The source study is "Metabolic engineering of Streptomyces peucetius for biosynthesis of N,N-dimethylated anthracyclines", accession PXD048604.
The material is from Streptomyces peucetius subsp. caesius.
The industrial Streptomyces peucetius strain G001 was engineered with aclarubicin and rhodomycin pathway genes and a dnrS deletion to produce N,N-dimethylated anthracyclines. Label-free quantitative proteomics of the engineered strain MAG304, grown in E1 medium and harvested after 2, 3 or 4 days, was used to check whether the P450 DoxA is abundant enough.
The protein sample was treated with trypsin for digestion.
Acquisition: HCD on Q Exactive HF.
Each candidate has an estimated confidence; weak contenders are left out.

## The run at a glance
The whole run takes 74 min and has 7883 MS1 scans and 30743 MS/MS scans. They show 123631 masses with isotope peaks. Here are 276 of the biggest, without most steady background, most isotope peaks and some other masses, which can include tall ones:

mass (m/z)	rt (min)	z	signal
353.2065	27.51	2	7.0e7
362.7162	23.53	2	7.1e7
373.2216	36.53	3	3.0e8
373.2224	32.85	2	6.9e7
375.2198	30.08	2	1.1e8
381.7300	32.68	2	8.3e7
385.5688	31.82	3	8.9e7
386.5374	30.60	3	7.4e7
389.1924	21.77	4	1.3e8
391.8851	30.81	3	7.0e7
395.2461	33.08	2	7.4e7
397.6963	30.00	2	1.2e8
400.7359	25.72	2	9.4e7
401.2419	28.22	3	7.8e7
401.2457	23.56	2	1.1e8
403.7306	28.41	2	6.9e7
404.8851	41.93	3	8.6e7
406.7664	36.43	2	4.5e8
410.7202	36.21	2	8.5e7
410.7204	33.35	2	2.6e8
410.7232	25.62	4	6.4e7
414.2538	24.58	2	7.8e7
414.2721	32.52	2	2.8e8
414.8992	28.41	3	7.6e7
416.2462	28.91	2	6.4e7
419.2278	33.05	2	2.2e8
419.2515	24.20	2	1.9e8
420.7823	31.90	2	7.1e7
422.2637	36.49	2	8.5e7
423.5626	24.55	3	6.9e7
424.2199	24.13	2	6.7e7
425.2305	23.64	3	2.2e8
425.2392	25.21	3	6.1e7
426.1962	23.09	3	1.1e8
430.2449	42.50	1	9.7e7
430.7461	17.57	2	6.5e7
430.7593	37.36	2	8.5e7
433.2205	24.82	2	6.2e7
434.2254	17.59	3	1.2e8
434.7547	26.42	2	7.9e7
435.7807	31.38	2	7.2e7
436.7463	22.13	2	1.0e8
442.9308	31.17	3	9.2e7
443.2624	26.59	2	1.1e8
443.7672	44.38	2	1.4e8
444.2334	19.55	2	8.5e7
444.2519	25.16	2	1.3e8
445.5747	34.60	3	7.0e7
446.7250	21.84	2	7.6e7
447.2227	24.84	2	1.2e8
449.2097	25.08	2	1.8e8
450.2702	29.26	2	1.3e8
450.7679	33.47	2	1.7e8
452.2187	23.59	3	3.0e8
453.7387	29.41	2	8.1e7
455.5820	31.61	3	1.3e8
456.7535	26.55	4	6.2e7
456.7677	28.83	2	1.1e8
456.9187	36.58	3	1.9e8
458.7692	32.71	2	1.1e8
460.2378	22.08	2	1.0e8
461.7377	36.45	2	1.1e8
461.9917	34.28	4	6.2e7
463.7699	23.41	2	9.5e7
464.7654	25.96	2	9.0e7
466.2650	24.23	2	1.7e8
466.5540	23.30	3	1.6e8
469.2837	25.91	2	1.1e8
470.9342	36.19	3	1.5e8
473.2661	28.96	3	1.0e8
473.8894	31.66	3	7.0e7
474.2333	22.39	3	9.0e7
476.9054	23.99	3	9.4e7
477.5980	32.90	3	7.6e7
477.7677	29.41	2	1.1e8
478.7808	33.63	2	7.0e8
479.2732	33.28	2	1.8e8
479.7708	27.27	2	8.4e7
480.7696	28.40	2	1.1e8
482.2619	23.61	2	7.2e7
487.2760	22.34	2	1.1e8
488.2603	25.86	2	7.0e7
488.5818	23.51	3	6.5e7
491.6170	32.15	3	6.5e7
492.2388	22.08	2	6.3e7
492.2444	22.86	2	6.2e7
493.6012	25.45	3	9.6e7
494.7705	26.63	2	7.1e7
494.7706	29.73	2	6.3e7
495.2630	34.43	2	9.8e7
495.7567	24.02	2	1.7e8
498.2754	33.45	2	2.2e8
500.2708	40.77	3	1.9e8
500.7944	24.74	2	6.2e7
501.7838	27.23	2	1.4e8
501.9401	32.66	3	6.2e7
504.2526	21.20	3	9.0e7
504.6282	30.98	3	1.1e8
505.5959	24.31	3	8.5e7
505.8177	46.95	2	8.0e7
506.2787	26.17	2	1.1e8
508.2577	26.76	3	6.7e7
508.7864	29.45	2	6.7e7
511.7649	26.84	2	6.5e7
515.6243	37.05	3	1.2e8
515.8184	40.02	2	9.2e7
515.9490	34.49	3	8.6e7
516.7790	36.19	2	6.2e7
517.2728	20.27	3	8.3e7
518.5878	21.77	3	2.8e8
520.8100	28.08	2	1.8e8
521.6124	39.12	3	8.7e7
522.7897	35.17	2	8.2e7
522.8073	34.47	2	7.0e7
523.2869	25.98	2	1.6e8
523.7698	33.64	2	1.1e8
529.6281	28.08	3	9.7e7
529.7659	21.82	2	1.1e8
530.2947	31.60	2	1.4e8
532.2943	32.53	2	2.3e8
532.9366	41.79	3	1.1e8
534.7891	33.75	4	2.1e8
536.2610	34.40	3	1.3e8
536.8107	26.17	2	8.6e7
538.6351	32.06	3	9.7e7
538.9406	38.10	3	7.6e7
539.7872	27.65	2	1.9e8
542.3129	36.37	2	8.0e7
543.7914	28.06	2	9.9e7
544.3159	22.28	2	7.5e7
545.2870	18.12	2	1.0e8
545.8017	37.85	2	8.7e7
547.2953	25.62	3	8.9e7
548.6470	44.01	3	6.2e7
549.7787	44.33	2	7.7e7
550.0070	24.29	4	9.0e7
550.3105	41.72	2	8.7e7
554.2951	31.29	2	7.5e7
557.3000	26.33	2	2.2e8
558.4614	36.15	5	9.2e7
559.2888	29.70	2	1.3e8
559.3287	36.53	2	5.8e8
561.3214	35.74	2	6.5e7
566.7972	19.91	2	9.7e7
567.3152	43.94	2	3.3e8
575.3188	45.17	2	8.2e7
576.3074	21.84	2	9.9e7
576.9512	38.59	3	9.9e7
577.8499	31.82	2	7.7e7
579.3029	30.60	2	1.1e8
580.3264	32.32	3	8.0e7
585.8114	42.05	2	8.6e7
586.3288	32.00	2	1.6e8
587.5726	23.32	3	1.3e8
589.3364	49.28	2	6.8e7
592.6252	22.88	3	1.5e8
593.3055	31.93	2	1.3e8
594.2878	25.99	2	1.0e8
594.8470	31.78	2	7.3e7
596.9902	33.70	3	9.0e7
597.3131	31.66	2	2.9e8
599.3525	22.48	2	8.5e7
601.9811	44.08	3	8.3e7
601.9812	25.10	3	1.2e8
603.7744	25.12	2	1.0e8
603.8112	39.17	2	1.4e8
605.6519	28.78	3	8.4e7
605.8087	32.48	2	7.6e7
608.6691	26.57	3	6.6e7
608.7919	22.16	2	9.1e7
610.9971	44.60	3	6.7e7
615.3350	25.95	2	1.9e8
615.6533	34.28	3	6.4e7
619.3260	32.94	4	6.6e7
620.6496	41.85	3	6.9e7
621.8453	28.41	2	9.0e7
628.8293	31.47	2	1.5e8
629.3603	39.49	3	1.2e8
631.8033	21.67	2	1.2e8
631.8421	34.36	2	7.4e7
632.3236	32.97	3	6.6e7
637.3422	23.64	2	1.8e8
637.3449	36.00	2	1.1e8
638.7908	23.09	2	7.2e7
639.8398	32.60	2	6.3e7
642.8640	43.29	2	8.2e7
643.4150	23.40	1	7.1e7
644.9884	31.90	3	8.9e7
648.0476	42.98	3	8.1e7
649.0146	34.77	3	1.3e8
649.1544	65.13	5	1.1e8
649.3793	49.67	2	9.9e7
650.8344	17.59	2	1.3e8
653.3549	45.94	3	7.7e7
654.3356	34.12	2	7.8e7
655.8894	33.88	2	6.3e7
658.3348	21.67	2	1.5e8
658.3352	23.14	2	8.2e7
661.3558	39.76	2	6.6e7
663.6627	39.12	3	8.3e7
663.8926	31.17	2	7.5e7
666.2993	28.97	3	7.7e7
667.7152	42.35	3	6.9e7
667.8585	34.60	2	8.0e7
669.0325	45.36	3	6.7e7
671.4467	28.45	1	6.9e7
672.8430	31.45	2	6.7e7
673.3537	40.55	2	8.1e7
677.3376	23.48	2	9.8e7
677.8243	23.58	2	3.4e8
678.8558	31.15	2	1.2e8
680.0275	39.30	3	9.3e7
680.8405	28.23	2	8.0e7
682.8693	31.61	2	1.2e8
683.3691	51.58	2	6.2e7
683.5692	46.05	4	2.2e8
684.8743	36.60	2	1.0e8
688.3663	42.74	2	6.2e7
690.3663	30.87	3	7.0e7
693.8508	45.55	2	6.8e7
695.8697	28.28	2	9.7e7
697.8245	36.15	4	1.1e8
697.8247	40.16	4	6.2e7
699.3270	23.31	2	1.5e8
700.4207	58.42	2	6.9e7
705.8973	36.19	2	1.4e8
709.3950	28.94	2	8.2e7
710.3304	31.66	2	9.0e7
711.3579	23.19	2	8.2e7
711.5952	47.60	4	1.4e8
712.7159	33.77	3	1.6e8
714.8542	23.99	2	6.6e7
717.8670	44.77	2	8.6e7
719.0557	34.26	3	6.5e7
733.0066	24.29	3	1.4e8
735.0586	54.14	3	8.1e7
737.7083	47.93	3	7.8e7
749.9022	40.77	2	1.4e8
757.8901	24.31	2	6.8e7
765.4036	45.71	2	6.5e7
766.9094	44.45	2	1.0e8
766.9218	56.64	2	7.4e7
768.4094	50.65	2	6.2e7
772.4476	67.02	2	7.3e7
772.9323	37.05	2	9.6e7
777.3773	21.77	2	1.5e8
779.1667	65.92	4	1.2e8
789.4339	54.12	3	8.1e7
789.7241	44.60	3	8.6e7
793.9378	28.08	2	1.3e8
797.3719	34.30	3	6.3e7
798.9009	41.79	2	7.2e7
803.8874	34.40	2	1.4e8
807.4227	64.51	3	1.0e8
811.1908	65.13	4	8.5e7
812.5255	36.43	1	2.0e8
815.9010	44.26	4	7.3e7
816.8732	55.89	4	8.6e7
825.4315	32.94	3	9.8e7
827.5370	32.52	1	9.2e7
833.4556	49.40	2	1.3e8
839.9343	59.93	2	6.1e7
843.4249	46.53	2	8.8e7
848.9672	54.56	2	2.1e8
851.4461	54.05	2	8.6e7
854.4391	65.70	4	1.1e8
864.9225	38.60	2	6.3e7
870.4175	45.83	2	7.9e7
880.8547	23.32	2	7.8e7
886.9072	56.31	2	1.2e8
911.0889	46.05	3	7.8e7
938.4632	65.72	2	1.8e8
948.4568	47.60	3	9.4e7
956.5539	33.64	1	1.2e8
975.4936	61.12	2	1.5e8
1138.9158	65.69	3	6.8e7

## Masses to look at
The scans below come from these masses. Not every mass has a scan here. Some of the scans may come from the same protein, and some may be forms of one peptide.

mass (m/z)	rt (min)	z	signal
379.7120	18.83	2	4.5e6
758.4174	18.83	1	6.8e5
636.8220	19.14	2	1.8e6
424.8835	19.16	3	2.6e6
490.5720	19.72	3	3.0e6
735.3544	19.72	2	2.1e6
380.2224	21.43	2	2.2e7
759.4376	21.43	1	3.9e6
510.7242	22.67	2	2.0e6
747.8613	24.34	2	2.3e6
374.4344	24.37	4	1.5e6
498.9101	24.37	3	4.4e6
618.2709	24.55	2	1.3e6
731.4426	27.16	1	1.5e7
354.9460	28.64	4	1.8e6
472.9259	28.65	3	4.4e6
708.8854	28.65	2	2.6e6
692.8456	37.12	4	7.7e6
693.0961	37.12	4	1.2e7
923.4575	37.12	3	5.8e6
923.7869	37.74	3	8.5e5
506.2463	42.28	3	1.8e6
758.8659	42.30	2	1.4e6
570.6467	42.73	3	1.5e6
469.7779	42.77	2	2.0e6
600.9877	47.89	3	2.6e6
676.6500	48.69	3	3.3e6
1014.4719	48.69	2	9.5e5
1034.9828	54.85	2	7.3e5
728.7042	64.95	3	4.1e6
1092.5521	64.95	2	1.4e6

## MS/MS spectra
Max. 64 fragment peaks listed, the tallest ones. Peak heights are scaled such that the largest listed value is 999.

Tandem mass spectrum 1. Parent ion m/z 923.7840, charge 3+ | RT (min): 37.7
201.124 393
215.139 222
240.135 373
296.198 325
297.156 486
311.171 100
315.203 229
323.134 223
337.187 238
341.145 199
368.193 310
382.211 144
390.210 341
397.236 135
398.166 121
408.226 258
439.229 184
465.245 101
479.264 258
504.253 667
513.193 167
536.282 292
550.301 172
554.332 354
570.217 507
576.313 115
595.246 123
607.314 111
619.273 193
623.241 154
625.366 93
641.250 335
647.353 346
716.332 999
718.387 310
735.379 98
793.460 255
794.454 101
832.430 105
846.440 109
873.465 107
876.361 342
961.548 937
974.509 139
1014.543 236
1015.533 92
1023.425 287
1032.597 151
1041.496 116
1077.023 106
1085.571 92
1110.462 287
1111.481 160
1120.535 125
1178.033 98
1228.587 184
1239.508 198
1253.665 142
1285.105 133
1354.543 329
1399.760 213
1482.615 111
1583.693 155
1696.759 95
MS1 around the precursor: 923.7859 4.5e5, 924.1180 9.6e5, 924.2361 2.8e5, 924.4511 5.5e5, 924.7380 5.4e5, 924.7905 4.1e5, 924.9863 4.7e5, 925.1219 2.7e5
Annotation:
390.210	y(4)
504.253	y(5)
619.273	y(6)
716.332	y(7)
876.361	y(8)
1023.425	y(9)
1110.462	y(10)
1239.508	y(11)
1354.543	y(12)
1482.615	y(13)
1583.693	y(14)
1696.759	y(15)
1041.496	y(19)^2+
1077.023	y(20)^2+
1120.535	y(21)^2+
1178.033	y(22)^2+
1228.587	y(23)^2+
1285.105	y(24)^2+
201.124	b(2)
873.465	b(9)
974.509	b(10)
296.198	b(3)-H2O
398.166	int(PN(deam)NA)
Peptide candidates:
- VTITDSAGKTVLTKDESFC(cam)PN(deam)NASGR: fairly high, 90%
- VTITDSAGKTVLTKDESFC(cam)PNN(deam)ASGR: very low, 5%

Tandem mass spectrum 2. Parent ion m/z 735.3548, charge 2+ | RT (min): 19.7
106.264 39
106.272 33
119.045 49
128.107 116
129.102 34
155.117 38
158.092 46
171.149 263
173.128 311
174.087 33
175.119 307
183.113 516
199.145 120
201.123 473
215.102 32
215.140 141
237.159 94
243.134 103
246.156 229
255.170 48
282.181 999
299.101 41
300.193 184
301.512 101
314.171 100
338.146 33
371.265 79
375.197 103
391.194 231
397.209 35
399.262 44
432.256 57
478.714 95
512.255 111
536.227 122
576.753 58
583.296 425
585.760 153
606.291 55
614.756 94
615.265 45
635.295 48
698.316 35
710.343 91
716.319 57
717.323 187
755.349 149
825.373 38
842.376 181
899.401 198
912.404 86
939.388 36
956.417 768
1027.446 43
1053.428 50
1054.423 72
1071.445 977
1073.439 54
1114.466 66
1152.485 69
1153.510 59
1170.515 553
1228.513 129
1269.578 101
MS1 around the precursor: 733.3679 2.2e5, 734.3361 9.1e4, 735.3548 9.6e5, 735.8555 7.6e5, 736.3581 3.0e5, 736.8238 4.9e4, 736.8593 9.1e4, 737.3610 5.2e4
Annotation:
175.119	y(1)
246.156	y(2)
375.197	y(3)
512.255	y(4)
583.296	y(5)
698.316	y(6)
755.349	y(7)
842.376	y(8)
899.401	y(9)
956.417	y(10)
478.714	y(10)^2+
1071.445	y(11)
536.227	y(11)^2+
1170.515	y(12)
585.760	y(12)^2+
1269.578	y(13)
635.295	y(13)^2+
201.123	b(2)
300.193	b(3)
399.262	b(4)
158.092	y(1)-NH3
939.388	y(10)-NH3
1053.428	y(11)-H2O
1054.423	y(11)-NH3
576.753	y(12)-H2O^2+
183.113	b(2)-H2O
282.181	b(3)-H2O
173.128	a(2)
371.265	a(4)
171.149	int(VV-CO)
199.145	int(VV)
215.102	int(VD)
314.171	int(VVD)
338.146	int(AHE)
Peptide candidates:
- VTVVDGGSGDAHEAR: high, 99%

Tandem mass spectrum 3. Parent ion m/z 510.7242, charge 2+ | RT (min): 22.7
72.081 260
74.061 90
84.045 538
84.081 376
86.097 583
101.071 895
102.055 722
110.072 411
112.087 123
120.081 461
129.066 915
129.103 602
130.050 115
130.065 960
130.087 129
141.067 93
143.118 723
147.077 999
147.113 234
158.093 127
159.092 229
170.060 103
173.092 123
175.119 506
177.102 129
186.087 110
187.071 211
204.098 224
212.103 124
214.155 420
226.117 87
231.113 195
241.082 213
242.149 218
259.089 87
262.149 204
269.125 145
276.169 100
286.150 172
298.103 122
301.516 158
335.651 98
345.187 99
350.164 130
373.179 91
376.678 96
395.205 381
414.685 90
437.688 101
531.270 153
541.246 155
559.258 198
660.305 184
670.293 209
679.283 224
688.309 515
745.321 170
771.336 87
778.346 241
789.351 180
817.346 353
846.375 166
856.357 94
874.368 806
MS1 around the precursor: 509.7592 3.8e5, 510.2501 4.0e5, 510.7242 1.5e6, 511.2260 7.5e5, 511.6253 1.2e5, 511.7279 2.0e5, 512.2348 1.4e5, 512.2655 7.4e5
Annotation:
147.077	y(2)
204.098	y(3)
286.150	b(2)
373.179	b(3)
559.258	b(4)
688.309	b(5)
817.346	b(6)
874.368	b(7)
437.688	b(7)^2+
129.066	y(2)-H2O
186.087	y(3)-H2O
269.125	b(2)-NH3
541.246	b(4)-H2O
670.293	b(5)-H2O
335.651	b(5)-H2O^2+
856.357	b(7)-H2O
102.055	a(1)
345.187	a(3)
531.270	a(4)
660.305	a(5)
789.351	a(6)
846.375	a(7)
84.045	immonium E-H2O
112.087	immonium R-NH3
159.092	immonium W
Peptide candidates:
- ERSWEEGAG: high, 99%

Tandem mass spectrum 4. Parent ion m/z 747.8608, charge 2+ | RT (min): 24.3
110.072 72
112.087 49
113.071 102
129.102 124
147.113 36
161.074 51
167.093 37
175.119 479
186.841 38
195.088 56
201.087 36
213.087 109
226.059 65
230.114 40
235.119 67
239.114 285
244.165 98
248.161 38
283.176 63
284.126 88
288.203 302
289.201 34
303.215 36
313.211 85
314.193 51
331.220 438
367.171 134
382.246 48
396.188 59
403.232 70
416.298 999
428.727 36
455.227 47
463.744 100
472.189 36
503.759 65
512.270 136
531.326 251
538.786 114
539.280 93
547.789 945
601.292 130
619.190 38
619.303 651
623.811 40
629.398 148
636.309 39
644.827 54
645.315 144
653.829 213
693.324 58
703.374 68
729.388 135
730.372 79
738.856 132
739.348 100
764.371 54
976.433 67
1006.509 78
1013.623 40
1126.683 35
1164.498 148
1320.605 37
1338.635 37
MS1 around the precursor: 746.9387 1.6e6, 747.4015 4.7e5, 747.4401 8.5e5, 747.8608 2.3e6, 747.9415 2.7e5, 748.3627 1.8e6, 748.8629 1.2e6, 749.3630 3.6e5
Annotation:
175.119	y(1)
331.220	y(2)
463.744	y(7)^2+
512.270	y(8)^2+
547.789	y(9)^2+
653.829	y(11)^2+
472.189	b(5)
1164.498	b(11)
1320.605	b(12)
313.211	y(2)-H2O
314.193	y(2)-NH3
455.227	y(7)-NH3^2+
1006.509	y(8)-NH3
503.759	y(8)-NH3^2+
538.786	y(9)-H2O^2+
539.280	y(9)-NH3^2+
644.827	y(11)-H2O^2+
645.315	y(11)-NH3^2+
161.074	a(2)
738.856	prec-H2O^2+
739.348	prec-NH3^2+
213.087	int(PD)
235.119	int(PH)
239.114	int(HT)
284.126	int(PDA)
693.324	int(PHTEID)
110.072	immonium H
112.087	immonium R-NH3
Peptide candidates:
- GMPDAPHTEIDRR: high, 99%

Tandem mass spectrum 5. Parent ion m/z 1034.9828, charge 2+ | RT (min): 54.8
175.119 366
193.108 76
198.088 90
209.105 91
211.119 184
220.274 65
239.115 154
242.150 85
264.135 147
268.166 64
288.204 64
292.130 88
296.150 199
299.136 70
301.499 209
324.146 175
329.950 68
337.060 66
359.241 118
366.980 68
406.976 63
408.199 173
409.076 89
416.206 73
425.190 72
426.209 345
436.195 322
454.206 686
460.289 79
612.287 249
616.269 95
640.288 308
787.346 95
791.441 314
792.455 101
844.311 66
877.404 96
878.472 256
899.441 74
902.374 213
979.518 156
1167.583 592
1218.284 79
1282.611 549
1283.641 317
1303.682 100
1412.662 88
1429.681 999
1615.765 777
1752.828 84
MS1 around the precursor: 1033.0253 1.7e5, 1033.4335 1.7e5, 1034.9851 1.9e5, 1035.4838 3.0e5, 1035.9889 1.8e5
Annotation:
175.119	y(1)
288.204	y(2)
359.241	y(3)
460.289	y(4)
791.441	y(7)
878.472	y(8)
979.518	y(9)
1167.583	y(11)
1282.611	y(12)
1429.681	y(13)
1615.765	y(14)
1752.828	y(15)
454.206	b(4)
640.288	b(5)
787.346	b(6)
902.374	b(7)
1412.662	y(13)-NH3
198.088	b(2)-H2O
299.136	b(3)-H2O
436.195	b(4)-H2O
426.209	a(4)
612.287	a(5)
211.119	int(TH-CO)
239.115	int(TH)
296.150	int(HW-CO)
324.146	int(HW)
Peptide candidates:
- (cam)-GTTHWFDMGTSPSFTAIR: medium, 75%
- something unlisted: very low, 25%

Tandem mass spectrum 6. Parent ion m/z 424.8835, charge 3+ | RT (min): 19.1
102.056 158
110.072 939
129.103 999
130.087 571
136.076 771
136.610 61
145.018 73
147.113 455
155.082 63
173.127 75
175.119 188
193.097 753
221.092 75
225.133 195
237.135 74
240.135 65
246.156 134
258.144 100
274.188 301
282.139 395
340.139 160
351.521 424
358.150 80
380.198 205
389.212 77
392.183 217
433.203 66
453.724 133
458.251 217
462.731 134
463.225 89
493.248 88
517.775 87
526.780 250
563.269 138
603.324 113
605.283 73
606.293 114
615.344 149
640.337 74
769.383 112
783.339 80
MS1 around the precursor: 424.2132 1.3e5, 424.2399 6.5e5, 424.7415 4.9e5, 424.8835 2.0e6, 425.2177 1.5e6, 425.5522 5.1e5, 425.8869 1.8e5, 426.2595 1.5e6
Annotation:
147.113	y(1)
458.251	y(8)^2+
526.780	y(9)^2+
351.521	y(9)^3+
221.092	b(2)
358.150	b(3)
783.339	b(7)
392.183	b(7)^2+
129.103	y(1)-H2O
130.087	y(1)-NH3
258.144	y(2)-H2O
237.135	y(4)-NH3^2+
517.775	y(9)-H2O^2+
340.139	b(3)-H2O
193.097	a(2)
102.056	immonium E
110.072	immonium H
136.076	immonium Y
Peptide candidates:
- GYHGRPDLTEK: fairly high, 90%

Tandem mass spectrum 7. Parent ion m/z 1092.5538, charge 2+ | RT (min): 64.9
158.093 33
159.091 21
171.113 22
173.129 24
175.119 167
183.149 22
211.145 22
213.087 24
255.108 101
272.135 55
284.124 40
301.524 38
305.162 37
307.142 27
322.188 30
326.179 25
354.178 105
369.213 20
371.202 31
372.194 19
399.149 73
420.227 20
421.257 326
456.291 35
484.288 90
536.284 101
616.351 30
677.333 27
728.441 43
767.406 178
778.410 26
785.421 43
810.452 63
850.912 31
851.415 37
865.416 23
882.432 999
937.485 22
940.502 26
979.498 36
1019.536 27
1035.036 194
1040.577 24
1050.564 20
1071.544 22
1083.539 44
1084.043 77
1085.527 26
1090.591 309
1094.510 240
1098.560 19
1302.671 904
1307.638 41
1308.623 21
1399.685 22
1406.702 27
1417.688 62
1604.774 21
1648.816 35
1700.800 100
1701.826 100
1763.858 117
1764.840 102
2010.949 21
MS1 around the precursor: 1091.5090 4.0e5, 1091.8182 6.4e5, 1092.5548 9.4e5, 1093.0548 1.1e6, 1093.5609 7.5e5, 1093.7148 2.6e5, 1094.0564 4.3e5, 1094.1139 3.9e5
Annotation:
175.119	y(1)
322.188	y(2)
421.257	y(3)
536.284	y(4)
778.410	y(6)
1090.591	y(10)
1302.671	y(12)
1417.688	y(13)
1700.800	y(16)
850.912	y(16)^2+
1035.036	y(19)^2+
272.135	b(2)
371.202	b(3)
484.288	b(4)
767.406	b(7)
882.432	b(8)
1094.510	b(10)
1307.638	b(13)
1406.702	b(14)
1648.816	b(16)
1763.858	b(17)
158.093	y(1)-NH3
305.162	y(2)-NH3
1399.685	y(13)-H2O
255.108	b(2)-NH3
354.178	b(3)-NH3
865.416	b(8)-NH3
456.291	a(4)
1083.539	prec-H2O^2+
1084.043	prec-NH3^2+
171.113	int(AV)
183.149	int(LP-CO)
211.145	int(LP)
213.087	int(DP)
284.124	int(PGE)
399.149	int(PGED)
851.415	y(16)^2+ iso1
Peptide candidates:
- DRVLPGEDPDAAAVLEDVFR: high, 99%

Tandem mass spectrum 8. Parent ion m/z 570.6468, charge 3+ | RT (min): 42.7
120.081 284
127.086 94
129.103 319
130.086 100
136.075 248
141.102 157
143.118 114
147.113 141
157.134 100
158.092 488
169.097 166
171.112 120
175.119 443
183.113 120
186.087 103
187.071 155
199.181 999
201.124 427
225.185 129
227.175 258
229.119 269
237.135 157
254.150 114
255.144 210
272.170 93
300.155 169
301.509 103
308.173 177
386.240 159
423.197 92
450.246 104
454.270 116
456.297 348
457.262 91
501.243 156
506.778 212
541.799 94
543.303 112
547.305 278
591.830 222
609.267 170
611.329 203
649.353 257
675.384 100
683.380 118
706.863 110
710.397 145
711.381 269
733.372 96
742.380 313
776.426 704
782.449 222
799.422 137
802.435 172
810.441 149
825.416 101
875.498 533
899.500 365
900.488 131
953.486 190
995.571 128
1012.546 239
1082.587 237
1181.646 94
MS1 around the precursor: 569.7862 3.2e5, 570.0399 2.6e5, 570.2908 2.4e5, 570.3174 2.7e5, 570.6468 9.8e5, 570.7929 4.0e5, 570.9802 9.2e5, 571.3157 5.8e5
Annotation:
175.119	y(1)
675.384	y(6)
776.426	y(7)
875.498	y(8)
1012.546	y(9)
506.778	y(9)^2+
591.830	y(11)^2+
649.353	y(12)^2+
706.863	y(13)^2+
742.380	y(14)^2+
227.175	b(2)
158.092	y(1)-NH3
733.372	y(14)-H2O^2+
199.181	a(2)
300.155	int(LAD)
308.173	int(GLH)
423.197	int(N(deam)GLH)
Peptide candidates:
- LLADN(deam)GLHVTQATLSR: high, 98%

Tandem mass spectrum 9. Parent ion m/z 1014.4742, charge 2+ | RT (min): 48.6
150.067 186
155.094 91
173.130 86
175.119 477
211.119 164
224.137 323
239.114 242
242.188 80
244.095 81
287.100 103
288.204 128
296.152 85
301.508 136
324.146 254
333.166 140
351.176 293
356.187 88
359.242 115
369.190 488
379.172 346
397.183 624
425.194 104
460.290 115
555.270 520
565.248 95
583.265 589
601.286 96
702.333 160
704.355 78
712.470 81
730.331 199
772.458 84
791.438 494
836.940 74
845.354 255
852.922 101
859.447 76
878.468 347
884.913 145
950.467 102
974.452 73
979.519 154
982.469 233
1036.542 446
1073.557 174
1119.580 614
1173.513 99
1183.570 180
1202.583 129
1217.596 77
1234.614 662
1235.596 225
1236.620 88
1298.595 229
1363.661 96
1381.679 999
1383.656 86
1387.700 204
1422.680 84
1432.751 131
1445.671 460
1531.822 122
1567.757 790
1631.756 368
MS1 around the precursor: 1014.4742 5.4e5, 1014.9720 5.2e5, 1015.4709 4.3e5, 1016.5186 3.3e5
Annotation:
175.119	y(1)
288.204	y(2)
359.242	y(3)
460.290	y(4)
791.438	y(7)
878.468	y(8)
979.519	y(9)
1036.542	y(10)
1183.570	y(11)
1298.595	y(12)
1445.671	y(13)
1631.756	y(14)
884.913	y(15)^2+
397.183	b(4)
583.265	b(5)
730.331	b(6)
845.354	b(7)
1119.580	y(11)-CH4SO
1234.614	y(12)-CH4SO
1381.679	y(13)-CH4SO
1567.757	y(14)-CH4SO
379.172	b(4)-H2O
565.248	b(5)-H2O
369.190	a(4)
555.270	a(5)
702.333	a(6)
982.469	prec-CH4SO^2+
425.194	int(THW)
Peptide candidates:
- GTTHWFDM(ox)GTSPSFTAIR: high, 99%

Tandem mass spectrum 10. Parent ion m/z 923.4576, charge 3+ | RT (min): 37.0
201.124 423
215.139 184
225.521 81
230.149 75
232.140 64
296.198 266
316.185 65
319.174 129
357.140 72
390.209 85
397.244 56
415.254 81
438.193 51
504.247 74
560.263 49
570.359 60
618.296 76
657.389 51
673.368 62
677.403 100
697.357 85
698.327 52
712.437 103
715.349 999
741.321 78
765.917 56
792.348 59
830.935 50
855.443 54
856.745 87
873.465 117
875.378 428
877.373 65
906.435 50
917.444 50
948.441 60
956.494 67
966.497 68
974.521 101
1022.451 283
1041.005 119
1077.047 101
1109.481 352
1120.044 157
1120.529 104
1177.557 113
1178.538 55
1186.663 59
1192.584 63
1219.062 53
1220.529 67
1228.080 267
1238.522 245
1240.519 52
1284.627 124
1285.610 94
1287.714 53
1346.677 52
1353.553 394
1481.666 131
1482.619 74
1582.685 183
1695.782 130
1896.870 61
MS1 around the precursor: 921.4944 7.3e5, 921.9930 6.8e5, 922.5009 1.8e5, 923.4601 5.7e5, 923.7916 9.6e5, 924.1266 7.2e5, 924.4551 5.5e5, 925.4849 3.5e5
Against scan 1, the neutral mass is about 0.98 Da lighter. The peaks in common include that scan's b(2), b(9), b(10), y(4) and y(5). Moved by the same mass: scan 1's y(6) to 618.296, y(7) to 715.349, y(8) to 875.378, y(9) to 1022.451, y(10) to 1109.481.
Annotation:
232.140	y(2)
319.174	y(3)
390.209	y(4)
504.247	y(5)
618.296	y(6)
715.349	y(7)
875.378	y(8)
438.193	y(8)^2+
1022.451	y(9)
1109.481	y(10)
1238.522	y(11)
1353.553	y(12)
1481.666	y(13)
741.321	y(13)^2+
1582.685	y(14)
1695.782	y(15)
948.441	y(17)^2+
1041.005	y(19)^2+
1120.044	y(21)^2+
1177.557	y(22)^2+
1228.080	y(23)^2+
1284.627	y(24)^2+
856.745	y(24)^3+
201.124	b(2)
415.254	b(4)
873.465	b(9)
974.521	b(10)
1186.663	b(12)
1287.714	b(13)
765.917	b(15)^2+
698.327	y(7)-NH3
1220.529	y(11)-H2O
1219.062	y(23)-H2O^2+
296.198	b(3)-H2O
397.244	b(4)-H2O
855.443	b(9)-H2O
956.494	b(10)-H2O
917.444	prec-H2O^3+
215.139	int(TI)
230.149	int(KT)
316.185	int(TIT)
Peptide candidates:
- VTITDSAGKTVLTKDESFC(cam)PNNASGR: high, 99%

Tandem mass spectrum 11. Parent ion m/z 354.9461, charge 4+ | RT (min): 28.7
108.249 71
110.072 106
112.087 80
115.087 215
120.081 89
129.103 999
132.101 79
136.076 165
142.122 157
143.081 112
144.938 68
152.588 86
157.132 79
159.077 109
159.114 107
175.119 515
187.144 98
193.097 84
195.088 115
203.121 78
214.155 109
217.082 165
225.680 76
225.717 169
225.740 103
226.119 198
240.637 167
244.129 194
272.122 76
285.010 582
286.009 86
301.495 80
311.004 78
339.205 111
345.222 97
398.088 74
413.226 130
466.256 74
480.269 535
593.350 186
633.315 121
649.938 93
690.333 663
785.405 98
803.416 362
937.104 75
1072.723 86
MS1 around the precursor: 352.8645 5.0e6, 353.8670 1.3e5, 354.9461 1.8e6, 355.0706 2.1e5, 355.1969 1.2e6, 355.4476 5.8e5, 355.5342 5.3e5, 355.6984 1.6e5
Annotation:
175.119	y(1)
413.226	y(3)
633.315	y(5)
690.333	y(6)
803.416	y(7)
466.256	y(8)^2+
785.405	y(7)-H2O
187.144	a(2)
272.122	int(GVD)
110.072	immonium H
112.087	immonium R-NH3
136.076	immonium Y
Peptide candidates:
- ITGVDKLGGYTHR: high, 99%

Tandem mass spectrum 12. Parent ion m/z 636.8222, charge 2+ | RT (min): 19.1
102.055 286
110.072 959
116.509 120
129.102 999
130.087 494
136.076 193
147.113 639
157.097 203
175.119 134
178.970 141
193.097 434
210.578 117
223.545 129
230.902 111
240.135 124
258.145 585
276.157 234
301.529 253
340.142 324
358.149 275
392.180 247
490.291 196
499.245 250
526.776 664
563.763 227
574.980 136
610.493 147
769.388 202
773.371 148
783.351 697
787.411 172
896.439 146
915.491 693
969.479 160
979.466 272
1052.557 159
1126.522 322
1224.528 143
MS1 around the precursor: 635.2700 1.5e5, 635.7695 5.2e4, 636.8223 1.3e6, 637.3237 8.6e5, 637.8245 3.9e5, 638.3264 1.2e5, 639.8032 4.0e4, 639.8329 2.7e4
Same neutral mass as scan 6, at another charge and at about the same time. Shared peaks include that scan's b(3), b(7), b(7)^2+, y(1) and y(9)^2+.
Annotation:
147.113	y(1)
276.157	y(2)
490.291	y(4)
915.491	y(8)
1052.557	y(9)
526.776	y(9)^2+
358.149	b(3)
783.351	b(7)
392.180	b(7)^2+
896.439	b(8)
499.245	b(9)^2+
1126.522	b(10)
563.763	b(10)^2+
129.102	y(1)-H2O
130.087	y(1)-NH3
258.145	y(2)-H2O
340.142	b(3)-H2O
979.466	b(9)-H2O
193.097	a(2)
102.055	immonium E
110.072	immonium H
136.076	immonium Y
Peptide candidates:
- GYHGRPDLTEK: high, 99%

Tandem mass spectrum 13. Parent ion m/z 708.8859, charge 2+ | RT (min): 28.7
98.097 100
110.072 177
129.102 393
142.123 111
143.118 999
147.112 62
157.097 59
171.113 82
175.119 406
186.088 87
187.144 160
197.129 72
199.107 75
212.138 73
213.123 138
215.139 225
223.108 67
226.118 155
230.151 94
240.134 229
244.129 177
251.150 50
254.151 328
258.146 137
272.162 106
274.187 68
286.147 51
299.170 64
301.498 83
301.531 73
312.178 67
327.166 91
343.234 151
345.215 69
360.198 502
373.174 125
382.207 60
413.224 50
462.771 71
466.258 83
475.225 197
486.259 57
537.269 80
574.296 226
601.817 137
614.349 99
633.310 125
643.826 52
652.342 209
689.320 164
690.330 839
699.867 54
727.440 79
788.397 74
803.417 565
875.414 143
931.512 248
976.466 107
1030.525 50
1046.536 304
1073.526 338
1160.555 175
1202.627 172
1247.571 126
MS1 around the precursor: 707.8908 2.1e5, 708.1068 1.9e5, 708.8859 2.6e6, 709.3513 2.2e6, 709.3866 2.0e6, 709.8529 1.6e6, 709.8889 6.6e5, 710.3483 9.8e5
The same neutral mass as scan 11, in a different charge state and at about the same time. The peaks in common include that scan's y(1), y(3), y(5), y(6), y(7) and y(8)^2+.
Annotation:
175.119	y(1)
312.178	y(2)
413.224	y(3)
633.310	y(5)
690.330	y(6)
803.417	y(7)
931.512	y(8)
466.258	y(8)^2+
1046.536	y(9)
1202.627	y(11)
601.817	y(11)^2+
652.342	y(12)^2+
215.139	b(2)
272.162	b(3)
486.259	b(5)
614.349	b(6)
727.440	b(7)
643.826	y(12)-NH3^2+
197.129	b(2)-H2O
254.151	b(3)-H2O
299.170	b(6)-NH3^2+
187.144	a(2)
129.102	int(GV-CO)
143.118	int(LG-CO)
157.097	int(GV)
171.113	int(LG)
240.134	int(TGV-H2O)
244.129	int(DK)
258.146	int(TGV)
373.174	int(TGVD)
110.072	immonium H
Peptide candidates:
- ITGVDKLGGYTHR: high, 99%

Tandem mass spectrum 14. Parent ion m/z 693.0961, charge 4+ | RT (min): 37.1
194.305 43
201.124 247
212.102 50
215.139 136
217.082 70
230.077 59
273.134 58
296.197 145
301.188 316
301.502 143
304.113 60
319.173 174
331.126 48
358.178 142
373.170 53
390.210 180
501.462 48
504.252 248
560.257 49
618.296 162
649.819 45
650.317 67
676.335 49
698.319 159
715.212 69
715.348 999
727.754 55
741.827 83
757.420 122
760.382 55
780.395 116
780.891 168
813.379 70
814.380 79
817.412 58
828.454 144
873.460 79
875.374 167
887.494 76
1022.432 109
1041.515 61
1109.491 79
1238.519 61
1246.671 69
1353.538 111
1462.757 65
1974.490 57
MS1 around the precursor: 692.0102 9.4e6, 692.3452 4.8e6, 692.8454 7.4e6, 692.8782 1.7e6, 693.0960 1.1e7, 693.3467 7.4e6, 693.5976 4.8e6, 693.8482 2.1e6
Annotation:
319.173	y(3)
390.210	y(4)
504.252	y(5)
618.296	y(6)
715.348	y(7)
358.178	y(7)^2+
875.374	y(8)
1109.491	y(10)
1238.519	y(11)
1353.538	y(12)
201.124	b(2)
873.460	b(9)
817.412	b(23)^3+
698.319	y(7)-NH3
296.197	b(3)-H2O
757.420	b(15)-NH3^2+
212.102	int(PN)
215.139	int(TI)
217.082	int(TD)
304.113	int(TDS)
331.126	int(DSAG)
373.170	int(KDE)
Peptide candidates:
- VTITDSAGKTVLTKDESFC(cam)PNNASGR selected as M+1: fairly high, 90%

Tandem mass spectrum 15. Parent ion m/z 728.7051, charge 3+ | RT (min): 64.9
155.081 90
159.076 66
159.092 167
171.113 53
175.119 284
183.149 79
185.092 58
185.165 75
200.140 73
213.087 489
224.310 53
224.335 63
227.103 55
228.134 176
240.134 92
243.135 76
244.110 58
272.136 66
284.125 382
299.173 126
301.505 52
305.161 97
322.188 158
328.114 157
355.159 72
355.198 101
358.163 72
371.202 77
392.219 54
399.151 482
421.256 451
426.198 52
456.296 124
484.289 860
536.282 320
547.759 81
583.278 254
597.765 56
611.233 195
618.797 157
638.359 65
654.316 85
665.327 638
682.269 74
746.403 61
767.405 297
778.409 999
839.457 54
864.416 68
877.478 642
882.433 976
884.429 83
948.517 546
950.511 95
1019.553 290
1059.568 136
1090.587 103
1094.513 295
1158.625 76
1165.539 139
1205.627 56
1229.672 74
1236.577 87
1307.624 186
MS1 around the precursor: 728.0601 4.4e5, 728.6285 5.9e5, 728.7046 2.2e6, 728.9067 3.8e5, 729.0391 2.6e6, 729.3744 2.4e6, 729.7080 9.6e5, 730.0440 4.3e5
Same neutral mass as scan 7, in a different charge state and at about the same time. Recurring here: that scan's b(10), b(13), y(1), y(2), y(3), y(4), y(6) and y(10).
Annotation:
175.119	y(1)
322.188	y(2)
421.256	y(3)
536.282	y(4)
665.327	y(5)
778.409	y(6)
877.478	y(7)
948.517	y(8)
1019.553	y(9)
1090.587	y(10)
1205.627	y(11)
272.136	b(2)
371.202	b(3)
484.289	b(4)
638.359	b(6)
767.405	b(7)
882.433	b(8)
1094.513	b(10)
547.759	b(10)^2+
1165.539	b(11)
583.278	b(11)^2+
1236.577	b(12)
618.797	b(12)^2+
1307.624	b(13)
654.316	b(13)^2+
305.161	y(2)-NH3
864.416	b(8)-H2O
456.296	a(4)
155.081	int(PG)
171.113	int(AV)
185.092	int(DP-CO)
213.087	int(DP)
243.135	int(LE)
284.125	int(PGE)
328.114	int(DPD)
355.159	int(PDAA)
358.163	int(LED)
399.151	int(PGED)
426.198	int(PDAAA)
611.233	int(PGEDPD)
Peptide candidates:
- DRVLPGEDPDAAAVLEDVFR: high, 99%

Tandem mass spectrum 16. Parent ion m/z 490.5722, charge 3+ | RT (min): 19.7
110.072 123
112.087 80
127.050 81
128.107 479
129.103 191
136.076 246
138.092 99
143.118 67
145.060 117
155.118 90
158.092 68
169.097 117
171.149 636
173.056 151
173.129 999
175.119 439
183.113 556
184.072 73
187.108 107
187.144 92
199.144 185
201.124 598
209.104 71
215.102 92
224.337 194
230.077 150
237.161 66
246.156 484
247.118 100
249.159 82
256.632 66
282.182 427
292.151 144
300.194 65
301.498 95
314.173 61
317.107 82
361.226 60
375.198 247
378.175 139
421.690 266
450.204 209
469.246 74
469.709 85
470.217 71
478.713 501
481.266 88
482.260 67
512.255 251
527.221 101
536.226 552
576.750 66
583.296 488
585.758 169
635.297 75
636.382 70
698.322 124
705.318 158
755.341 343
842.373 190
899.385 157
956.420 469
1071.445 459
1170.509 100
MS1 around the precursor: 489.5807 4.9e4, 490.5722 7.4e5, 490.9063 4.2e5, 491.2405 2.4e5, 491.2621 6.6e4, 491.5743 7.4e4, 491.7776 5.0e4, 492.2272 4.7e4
The same neutral mass as scan 2, at another charge and at about the same time. Shared peaks include scan 2's y(9), y(10), y(10)^2+, y(11), y(11)^2+, y(12), y(12)^2+ and y(13)^2+.
Annotation:
175.119	y(1)
246.156	y(2)
375.198	y(3)
512.255	y(4)
256.632	y(4)^2+
583.296	y(5)
292.151	y(5)^2+
698.322	y(6)
755.341	y(7)
378.175	y(7)^2+
842.373	y(8)
421.690	y(8)^2+
899.385	y(9)
450.204	y(9)^2+
956.420	y(10)
478.713	y(10)^2+
1071.445	y(11)
536.226	y(11)^2+
1170.509	y(12)
585.758	y(12)^2+
635.297	y(13)^2+
201.124	b(2)
300.194	b(3)
158.092	y(1)-NH3
469.709	y(10)-H2O^2+
527.221	y(11)-H2O^2+
576.750	y(12)-H2O^2+
183.113	b(2)-H2O
282.182	b(3)-H2O
173.129	a(2)
127.050	int(GS-H2O)
145.060	int(GS)
171.149	int(VV-CO)
173.056	int(DG)
187.108	int(VD-CO)
199.144	int(VV)
209.104	int(AH)
215.102	int(VD)
230.077	int(DGG)
314.173	int(VVD)
317.107	int(DGGS)
110.072	immonium H
112.087	immonium R-NH3
Peptide candidates:
- VTVVDGGSGDAHEAR: high, 99%

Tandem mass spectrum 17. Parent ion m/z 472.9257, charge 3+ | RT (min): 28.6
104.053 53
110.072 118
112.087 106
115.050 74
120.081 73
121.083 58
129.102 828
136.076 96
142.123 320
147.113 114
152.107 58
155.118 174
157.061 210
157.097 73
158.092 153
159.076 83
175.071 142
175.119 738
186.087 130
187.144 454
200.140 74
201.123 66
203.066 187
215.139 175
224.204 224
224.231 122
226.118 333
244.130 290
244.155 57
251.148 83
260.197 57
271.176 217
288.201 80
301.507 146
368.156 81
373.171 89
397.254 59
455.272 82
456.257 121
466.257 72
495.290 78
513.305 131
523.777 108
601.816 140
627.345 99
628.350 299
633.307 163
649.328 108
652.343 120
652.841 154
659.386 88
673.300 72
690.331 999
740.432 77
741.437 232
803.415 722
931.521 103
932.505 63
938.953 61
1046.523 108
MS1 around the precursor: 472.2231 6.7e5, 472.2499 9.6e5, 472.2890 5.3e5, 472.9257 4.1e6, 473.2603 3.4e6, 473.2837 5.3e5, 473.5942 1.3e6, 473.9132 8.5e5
The same neutral mass as scan 11, at another charge and at about the same time. Recurring here: that scan's y(1), y(5), y(6), y(7) and y(8)^2+.
Annotation:
175.119	y(1)
633.307	y(5)
690.331	y(6)
803.415	y(7)
931.521	y(8)
466.257	y(8)^2+
1046.523	y(9)
523.777	y(9)^2+
601.816	y(11)^2+
652.343	y(12)^2+
215.139	b(2)
158.092	y(1)-NH3
673.300	y(6)-NH3
187.144	a(2)
115.050	int(GG)
129.102	int(GV-CO)
157.097	int(GV)
159.076	int(TG)
244.130	int(DK)
373.171	int(TGVD)
110.072	immonium H
112.087	immonium R-NH3
136.076	immonium Y
652.841	y(12)^2+ iso1
Peptide candidates:
- ITGVDKLGGYTHR: high, 99%

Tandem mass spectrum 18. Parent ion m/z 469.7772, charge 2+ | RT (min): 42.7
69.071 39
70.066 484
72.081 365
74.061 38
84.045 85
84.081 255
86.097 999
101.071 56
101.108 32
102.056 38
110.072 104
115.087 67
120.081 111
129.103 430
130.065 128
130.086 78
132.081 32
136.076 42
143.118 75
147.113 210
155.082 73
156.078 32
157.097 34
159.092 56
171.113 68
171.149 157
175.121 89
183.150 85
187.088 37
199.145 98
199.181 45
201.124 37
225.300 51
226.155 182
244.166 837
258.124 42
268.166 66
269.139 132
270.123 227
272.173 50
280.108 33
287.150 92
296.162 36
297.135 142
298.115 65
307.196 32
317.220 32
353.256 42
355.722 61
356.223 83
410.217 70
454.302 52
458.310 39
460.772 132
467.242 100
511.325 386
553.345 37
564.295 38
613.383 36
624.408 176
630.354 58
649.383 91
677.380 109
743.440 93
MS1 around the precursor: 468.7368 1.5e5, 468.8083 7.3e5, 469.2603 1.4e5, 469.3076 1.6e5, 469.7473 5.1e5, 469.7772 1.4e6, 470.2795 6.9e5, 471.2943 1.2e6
Annotation:
147.113	y(1)
244.166	y(2)
454.302	y(4)
511.325	y(5)
624.408	y(6)
129.103	y(1)-H2O
130.086	y(1)-NH3
226.155	y(2)-H2O
297.135	b(2)-H2O
410.217	b(3)-H2O
467.242	b(4)-H2O
564.295	b(5)-H2O
677.380	b(6)-H2O
101.071	a(1)
287.150	a(2)
460.772	prec-H2O^2+
143.118	int(IG-CO)
155.082	int(GP)
171.113	int(IG)
268.166	int(IGP)
70.066	immonium P
84.045	immonium Q-NH3
84.081	immonium K-NH3
86.097	immonium L/I
101.108	immonium K
159.092	immonium W
Peptide candidates:
- QWIGPLPK: high, 99%

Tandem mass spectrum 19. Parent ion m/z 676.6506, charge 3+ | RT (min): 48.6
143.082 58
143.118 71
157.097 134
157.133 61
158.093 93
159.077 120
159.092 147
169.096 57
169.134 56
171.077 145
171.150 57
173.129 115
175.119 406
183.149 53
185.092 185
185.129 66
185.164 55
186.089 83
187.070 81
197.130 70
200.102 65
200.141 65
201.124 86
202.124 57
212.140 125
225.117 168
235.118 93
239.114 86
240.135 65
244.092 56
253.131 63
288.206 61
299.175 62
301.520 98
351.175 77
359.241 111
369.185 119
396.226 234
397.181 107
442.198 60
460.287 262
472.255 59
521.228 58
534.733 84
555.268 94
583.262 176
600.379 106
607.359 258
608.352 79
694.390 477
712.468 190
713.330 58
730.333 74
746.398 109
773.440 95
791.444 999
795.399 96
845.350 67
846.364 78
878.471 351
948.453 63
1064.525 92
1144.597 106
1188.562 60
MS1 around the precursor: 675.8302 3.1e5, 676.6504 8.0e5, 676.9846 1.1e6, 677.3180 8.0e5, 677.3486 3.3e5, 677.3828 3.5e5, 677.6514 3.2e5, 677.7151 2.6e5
The same neutral mass as scan 9, in a different charge state and at about the same time. Recurring here: that scan's b(6), b(7), y(1), y(2), y(3), y(4), y(7) and y(8).
Annotation:
175.119	y(1)
288.206	y(2)
359.241	y(3)
460.287	y(4)
607.359	y(5)
694.390	y(6)
791.444	y(7)
396.226	y(7)^2+
878.471	y(8)
159.077	b(2)
397.181	b(4)
583.262	b(5)
730.333	b(6)
845.350	b(7)
158.093	y(1)-NH3
773.440	y(7)-H2O
555.268	a(5)
157.097	int(SP-CO)
157.133	int(AI-CO)
185.092	int(SP)
185.129	int(AI)
239.114	int(TH)
159.092	immonium W
Peptide candidates:
- GTTHWFDM(ox)GTSPSFTAIR: high, 99%

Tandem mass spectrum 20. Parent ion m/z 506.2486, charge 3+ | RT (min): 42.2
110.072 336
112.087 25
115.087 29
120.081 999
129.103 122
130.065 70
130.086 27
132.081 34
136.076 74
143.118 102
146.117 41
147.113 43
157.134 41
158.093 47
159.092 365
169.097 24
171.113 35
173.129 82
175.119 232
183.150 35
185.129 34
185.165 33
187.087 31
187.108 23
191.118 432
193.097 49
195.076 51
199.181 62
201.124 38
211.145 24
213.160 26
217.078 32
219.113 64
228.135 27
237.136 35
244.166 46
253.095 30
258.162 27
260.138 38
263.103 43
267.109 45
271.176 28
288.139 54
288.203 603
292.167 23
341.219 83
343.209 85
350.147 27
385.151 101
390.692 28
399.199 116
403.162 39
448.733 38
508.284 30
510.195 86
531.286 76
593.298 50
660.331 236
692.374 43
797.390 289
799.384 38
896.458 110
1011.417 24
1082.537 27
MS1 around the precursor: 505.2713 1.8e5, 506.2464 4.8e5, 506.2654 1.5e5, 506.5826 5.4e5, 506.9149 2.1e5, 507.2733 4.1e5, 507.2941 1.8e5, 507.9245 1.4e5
Annotation:
175.119	y(1)
288.203	y(2)
531.286	y(4)
660.331	y(5)
797.390	y(6)
399.199	y(6)^2+
896.458	y(7)
448.733	y(7)^2+
1082.537	y(8)
219.113	b(2)
158.093	y(1)-NH3
271.176	y(2)-NH3
191.118	a(2)
237.136	int(VH)
263.103	int(FD)
267.109	int(HE)
385.151	int(DTW-H2O)
403.162	int(DTW)
510.195	int(HEQD)
110.072	immonium H
112.087	immonium R-NH3
120.081	immonium F
159.092	immonium W
Peptide candidates:
- AFDTWVHEQDLR: fairly high, 90%
Protein: Maleylpyruvate isomerase family mycothiol-dependent enzyme (OGH68_19010, A0ABY6I8P4)

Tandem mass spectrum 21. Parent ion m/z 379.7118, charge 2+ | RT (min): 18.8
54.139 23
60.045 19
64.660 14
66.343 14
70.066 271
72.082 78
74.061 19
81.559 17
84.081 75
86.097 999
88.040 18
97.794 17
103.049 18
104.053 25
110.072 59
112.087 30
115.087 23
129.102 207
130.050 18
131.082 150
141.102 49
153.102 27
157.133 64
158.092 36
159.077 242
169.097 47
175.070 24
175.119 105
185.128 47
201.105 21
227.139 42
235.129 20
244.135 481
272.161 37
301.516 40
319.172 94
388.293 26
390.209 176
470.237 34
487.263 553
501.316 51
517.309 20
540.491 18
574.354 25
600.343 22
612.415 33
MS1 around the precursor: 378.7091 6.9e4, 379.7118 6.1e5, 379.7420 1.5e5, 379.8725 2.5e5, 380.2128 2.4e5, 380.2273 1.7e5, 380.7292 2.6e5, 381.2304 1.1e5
Annotation:
175.119	y(1)
319.172	y(3)
390.209	y(4)
487.263	y(5)
244.135	y(5)^2+
600.343	y(6)
159.077	b(2)
272.161	b(3)
158.092	y(1)-NH3
470.237	y(5)-NH3
235.129	y(5)-H2O^2+
60.045	a(1)
131.082	a(2)
141.102	int(PA-CO)
157.133	int(AL-CO)
169.097	int(PA)
185.128	int(AL)
70.066	immonium P
86.097	immonium L/I
112.087	immonium R-NH3
Peptide candidates:
- SALPASGR: high, 99%

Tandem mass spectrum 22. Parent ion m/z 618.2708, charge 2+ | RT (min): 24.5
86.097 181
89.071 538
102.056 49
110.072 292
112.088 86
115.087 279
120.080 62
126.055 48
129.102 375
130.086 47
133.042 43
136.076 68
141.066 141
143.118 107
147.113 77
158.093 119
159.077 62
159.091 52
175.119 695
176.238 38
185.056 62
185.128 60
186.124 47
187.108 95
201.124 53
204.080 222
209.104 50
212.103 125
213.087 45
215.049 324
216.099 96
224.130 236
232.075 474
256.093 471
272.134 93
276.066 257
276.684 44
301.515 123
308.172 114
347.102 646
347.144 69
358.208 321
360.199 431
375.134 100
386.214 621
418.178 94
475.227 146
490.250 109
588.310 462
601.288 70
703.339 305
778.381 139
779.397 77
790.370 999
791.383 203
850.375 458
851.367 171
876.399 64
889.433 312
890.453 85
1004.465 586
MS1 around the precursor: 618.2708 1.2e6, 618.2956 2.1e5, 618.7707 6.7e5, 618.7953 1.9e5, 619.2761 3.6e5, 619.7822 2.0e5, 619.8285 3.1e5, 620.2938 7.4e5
Annotation:
175.119	y(1)
360.199	y(3)
475.227	y(4)
588.310	y(5)
703.339	y(6)
790.370	y(7)
889.433	y(8)
1004.465	y(9)
232.075	b(2)
347.102	b(3)
158.093	y(1)-NH3
272.134	y(2)-NH3
204.080	a(2)
187.108	int(VS)
276.066	int(C(cam)D)
375.134	int(C(cam)DV)
86.097	immonium L/I
112.088	immonium R-NH3
133.042	immonium C(cam)
Peptide candidates:
- AC(cam)DVSDLDANR: high, 99%

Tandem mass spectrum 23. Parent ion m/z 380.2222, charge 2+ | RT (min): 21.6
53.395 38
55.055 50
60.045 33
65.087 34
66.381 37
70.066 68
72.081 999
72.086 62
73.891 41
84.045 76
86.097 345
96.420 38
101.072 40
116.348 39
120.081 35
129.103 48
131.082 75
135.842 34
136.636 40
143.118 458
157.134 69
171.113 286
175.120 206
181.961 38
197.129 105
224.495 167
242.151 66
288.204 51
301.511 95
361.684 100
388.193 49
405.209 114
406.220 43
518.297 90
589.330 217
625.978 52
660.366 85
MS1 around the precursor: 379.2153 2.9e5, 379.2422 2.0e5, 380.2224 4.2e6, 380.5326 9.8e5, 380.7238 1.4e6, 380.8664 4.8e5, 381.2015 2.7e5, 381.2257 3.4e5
Annotation:
175.120	y(1)
405.209	y(3)
518.297	y(4)
589.330	y(5)
660.366	y(6)
171.113	b(2)
242.151	b(3)
143.118	a(2)
72.081	immonium V
84.045	immonium E-H2O
86.097	immonium L/I
Peptide candidates:
- VAALTER: high, 98%

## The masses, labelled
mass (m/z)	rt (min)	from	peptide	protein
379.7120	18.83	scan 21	SALPASGR	-
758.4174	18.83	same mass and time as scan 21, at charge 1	SALPASGR	-
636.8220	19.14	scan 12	GYHGRPDLTEK	-
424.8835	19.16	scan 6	GYHGRPDLTEK	-
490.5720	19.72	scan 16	VTVVDGGSGDAHEAR	-
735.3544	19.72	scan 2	VTVVDGGSGDAHEAR	-
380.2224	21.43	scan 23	VAALTER	-
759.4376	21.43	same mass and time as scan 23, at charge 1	VAALTER	-
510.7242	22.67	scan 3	ERSWEEGAG	-
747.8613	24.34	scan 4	GMPDAPHTEIDRR	-
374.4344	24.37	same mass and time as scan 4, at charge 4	GMPDAPHTEIDRR	-
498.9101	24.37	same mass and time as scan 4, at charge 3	GMPDAPHTEIDRR	-
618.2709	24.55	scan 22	AC(cam)DVSDLDANR	-
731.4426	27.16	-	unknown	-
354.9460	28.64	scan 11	ITGVDKLGGYTHR	-
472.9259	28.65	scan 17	ITGVDKLGGYTHR	-
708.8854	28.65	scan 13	ITGVDKLGGYTHR	-
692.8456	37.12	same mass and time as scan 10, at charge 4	VTITDSAGKTVLTKDESFC(cam)PNNASGR	-
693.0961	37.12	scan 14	VTITDSAGKTVLTKDESFC(cam)PNNASGR selected as M+1	-
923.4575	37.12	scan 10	VTITDSAGKTVLTKDESFC(cam)PNNASGR	-
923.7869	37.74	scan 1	VTITDSAGKTVLTKDESFC(cam)PN(deam)NASGR (site uncertain)	-
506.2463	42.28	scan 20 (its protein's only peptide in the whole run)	AFDTWVHEQDLR	Maleylpyruvate isomerase family mycothiol-dependent enzyme (A0ABY6I8P4) (rests on one peptide)
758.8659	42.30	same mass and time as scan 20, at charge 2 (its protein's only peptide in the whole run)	AFDTWVHEQDLR	Maleylpyruvate isomerase family mycothiol-dependent enzyme (A0ABY6I8P4) (rests on one peptide)
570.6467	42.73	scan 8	LLADN(deam)GLHVTQATLSR	-
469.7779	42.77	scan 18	QWIGPLPK	-
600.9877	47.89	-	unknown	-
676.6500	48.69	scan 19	GTTHWFDM(ox)GTSPSFTAIR	-
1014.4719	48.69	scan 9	GTTHWFDM(ox)GTSPSFTAIR	-
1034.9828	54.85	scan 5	(cam)-GTTHWFDMGTSPSFTAIR (uncertain)	-
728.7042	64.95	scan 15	DRVLPGEDPDAAAVLEDVFR	-
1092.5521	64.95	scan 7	DRVLPGEDPDAAAVLEDVFR	-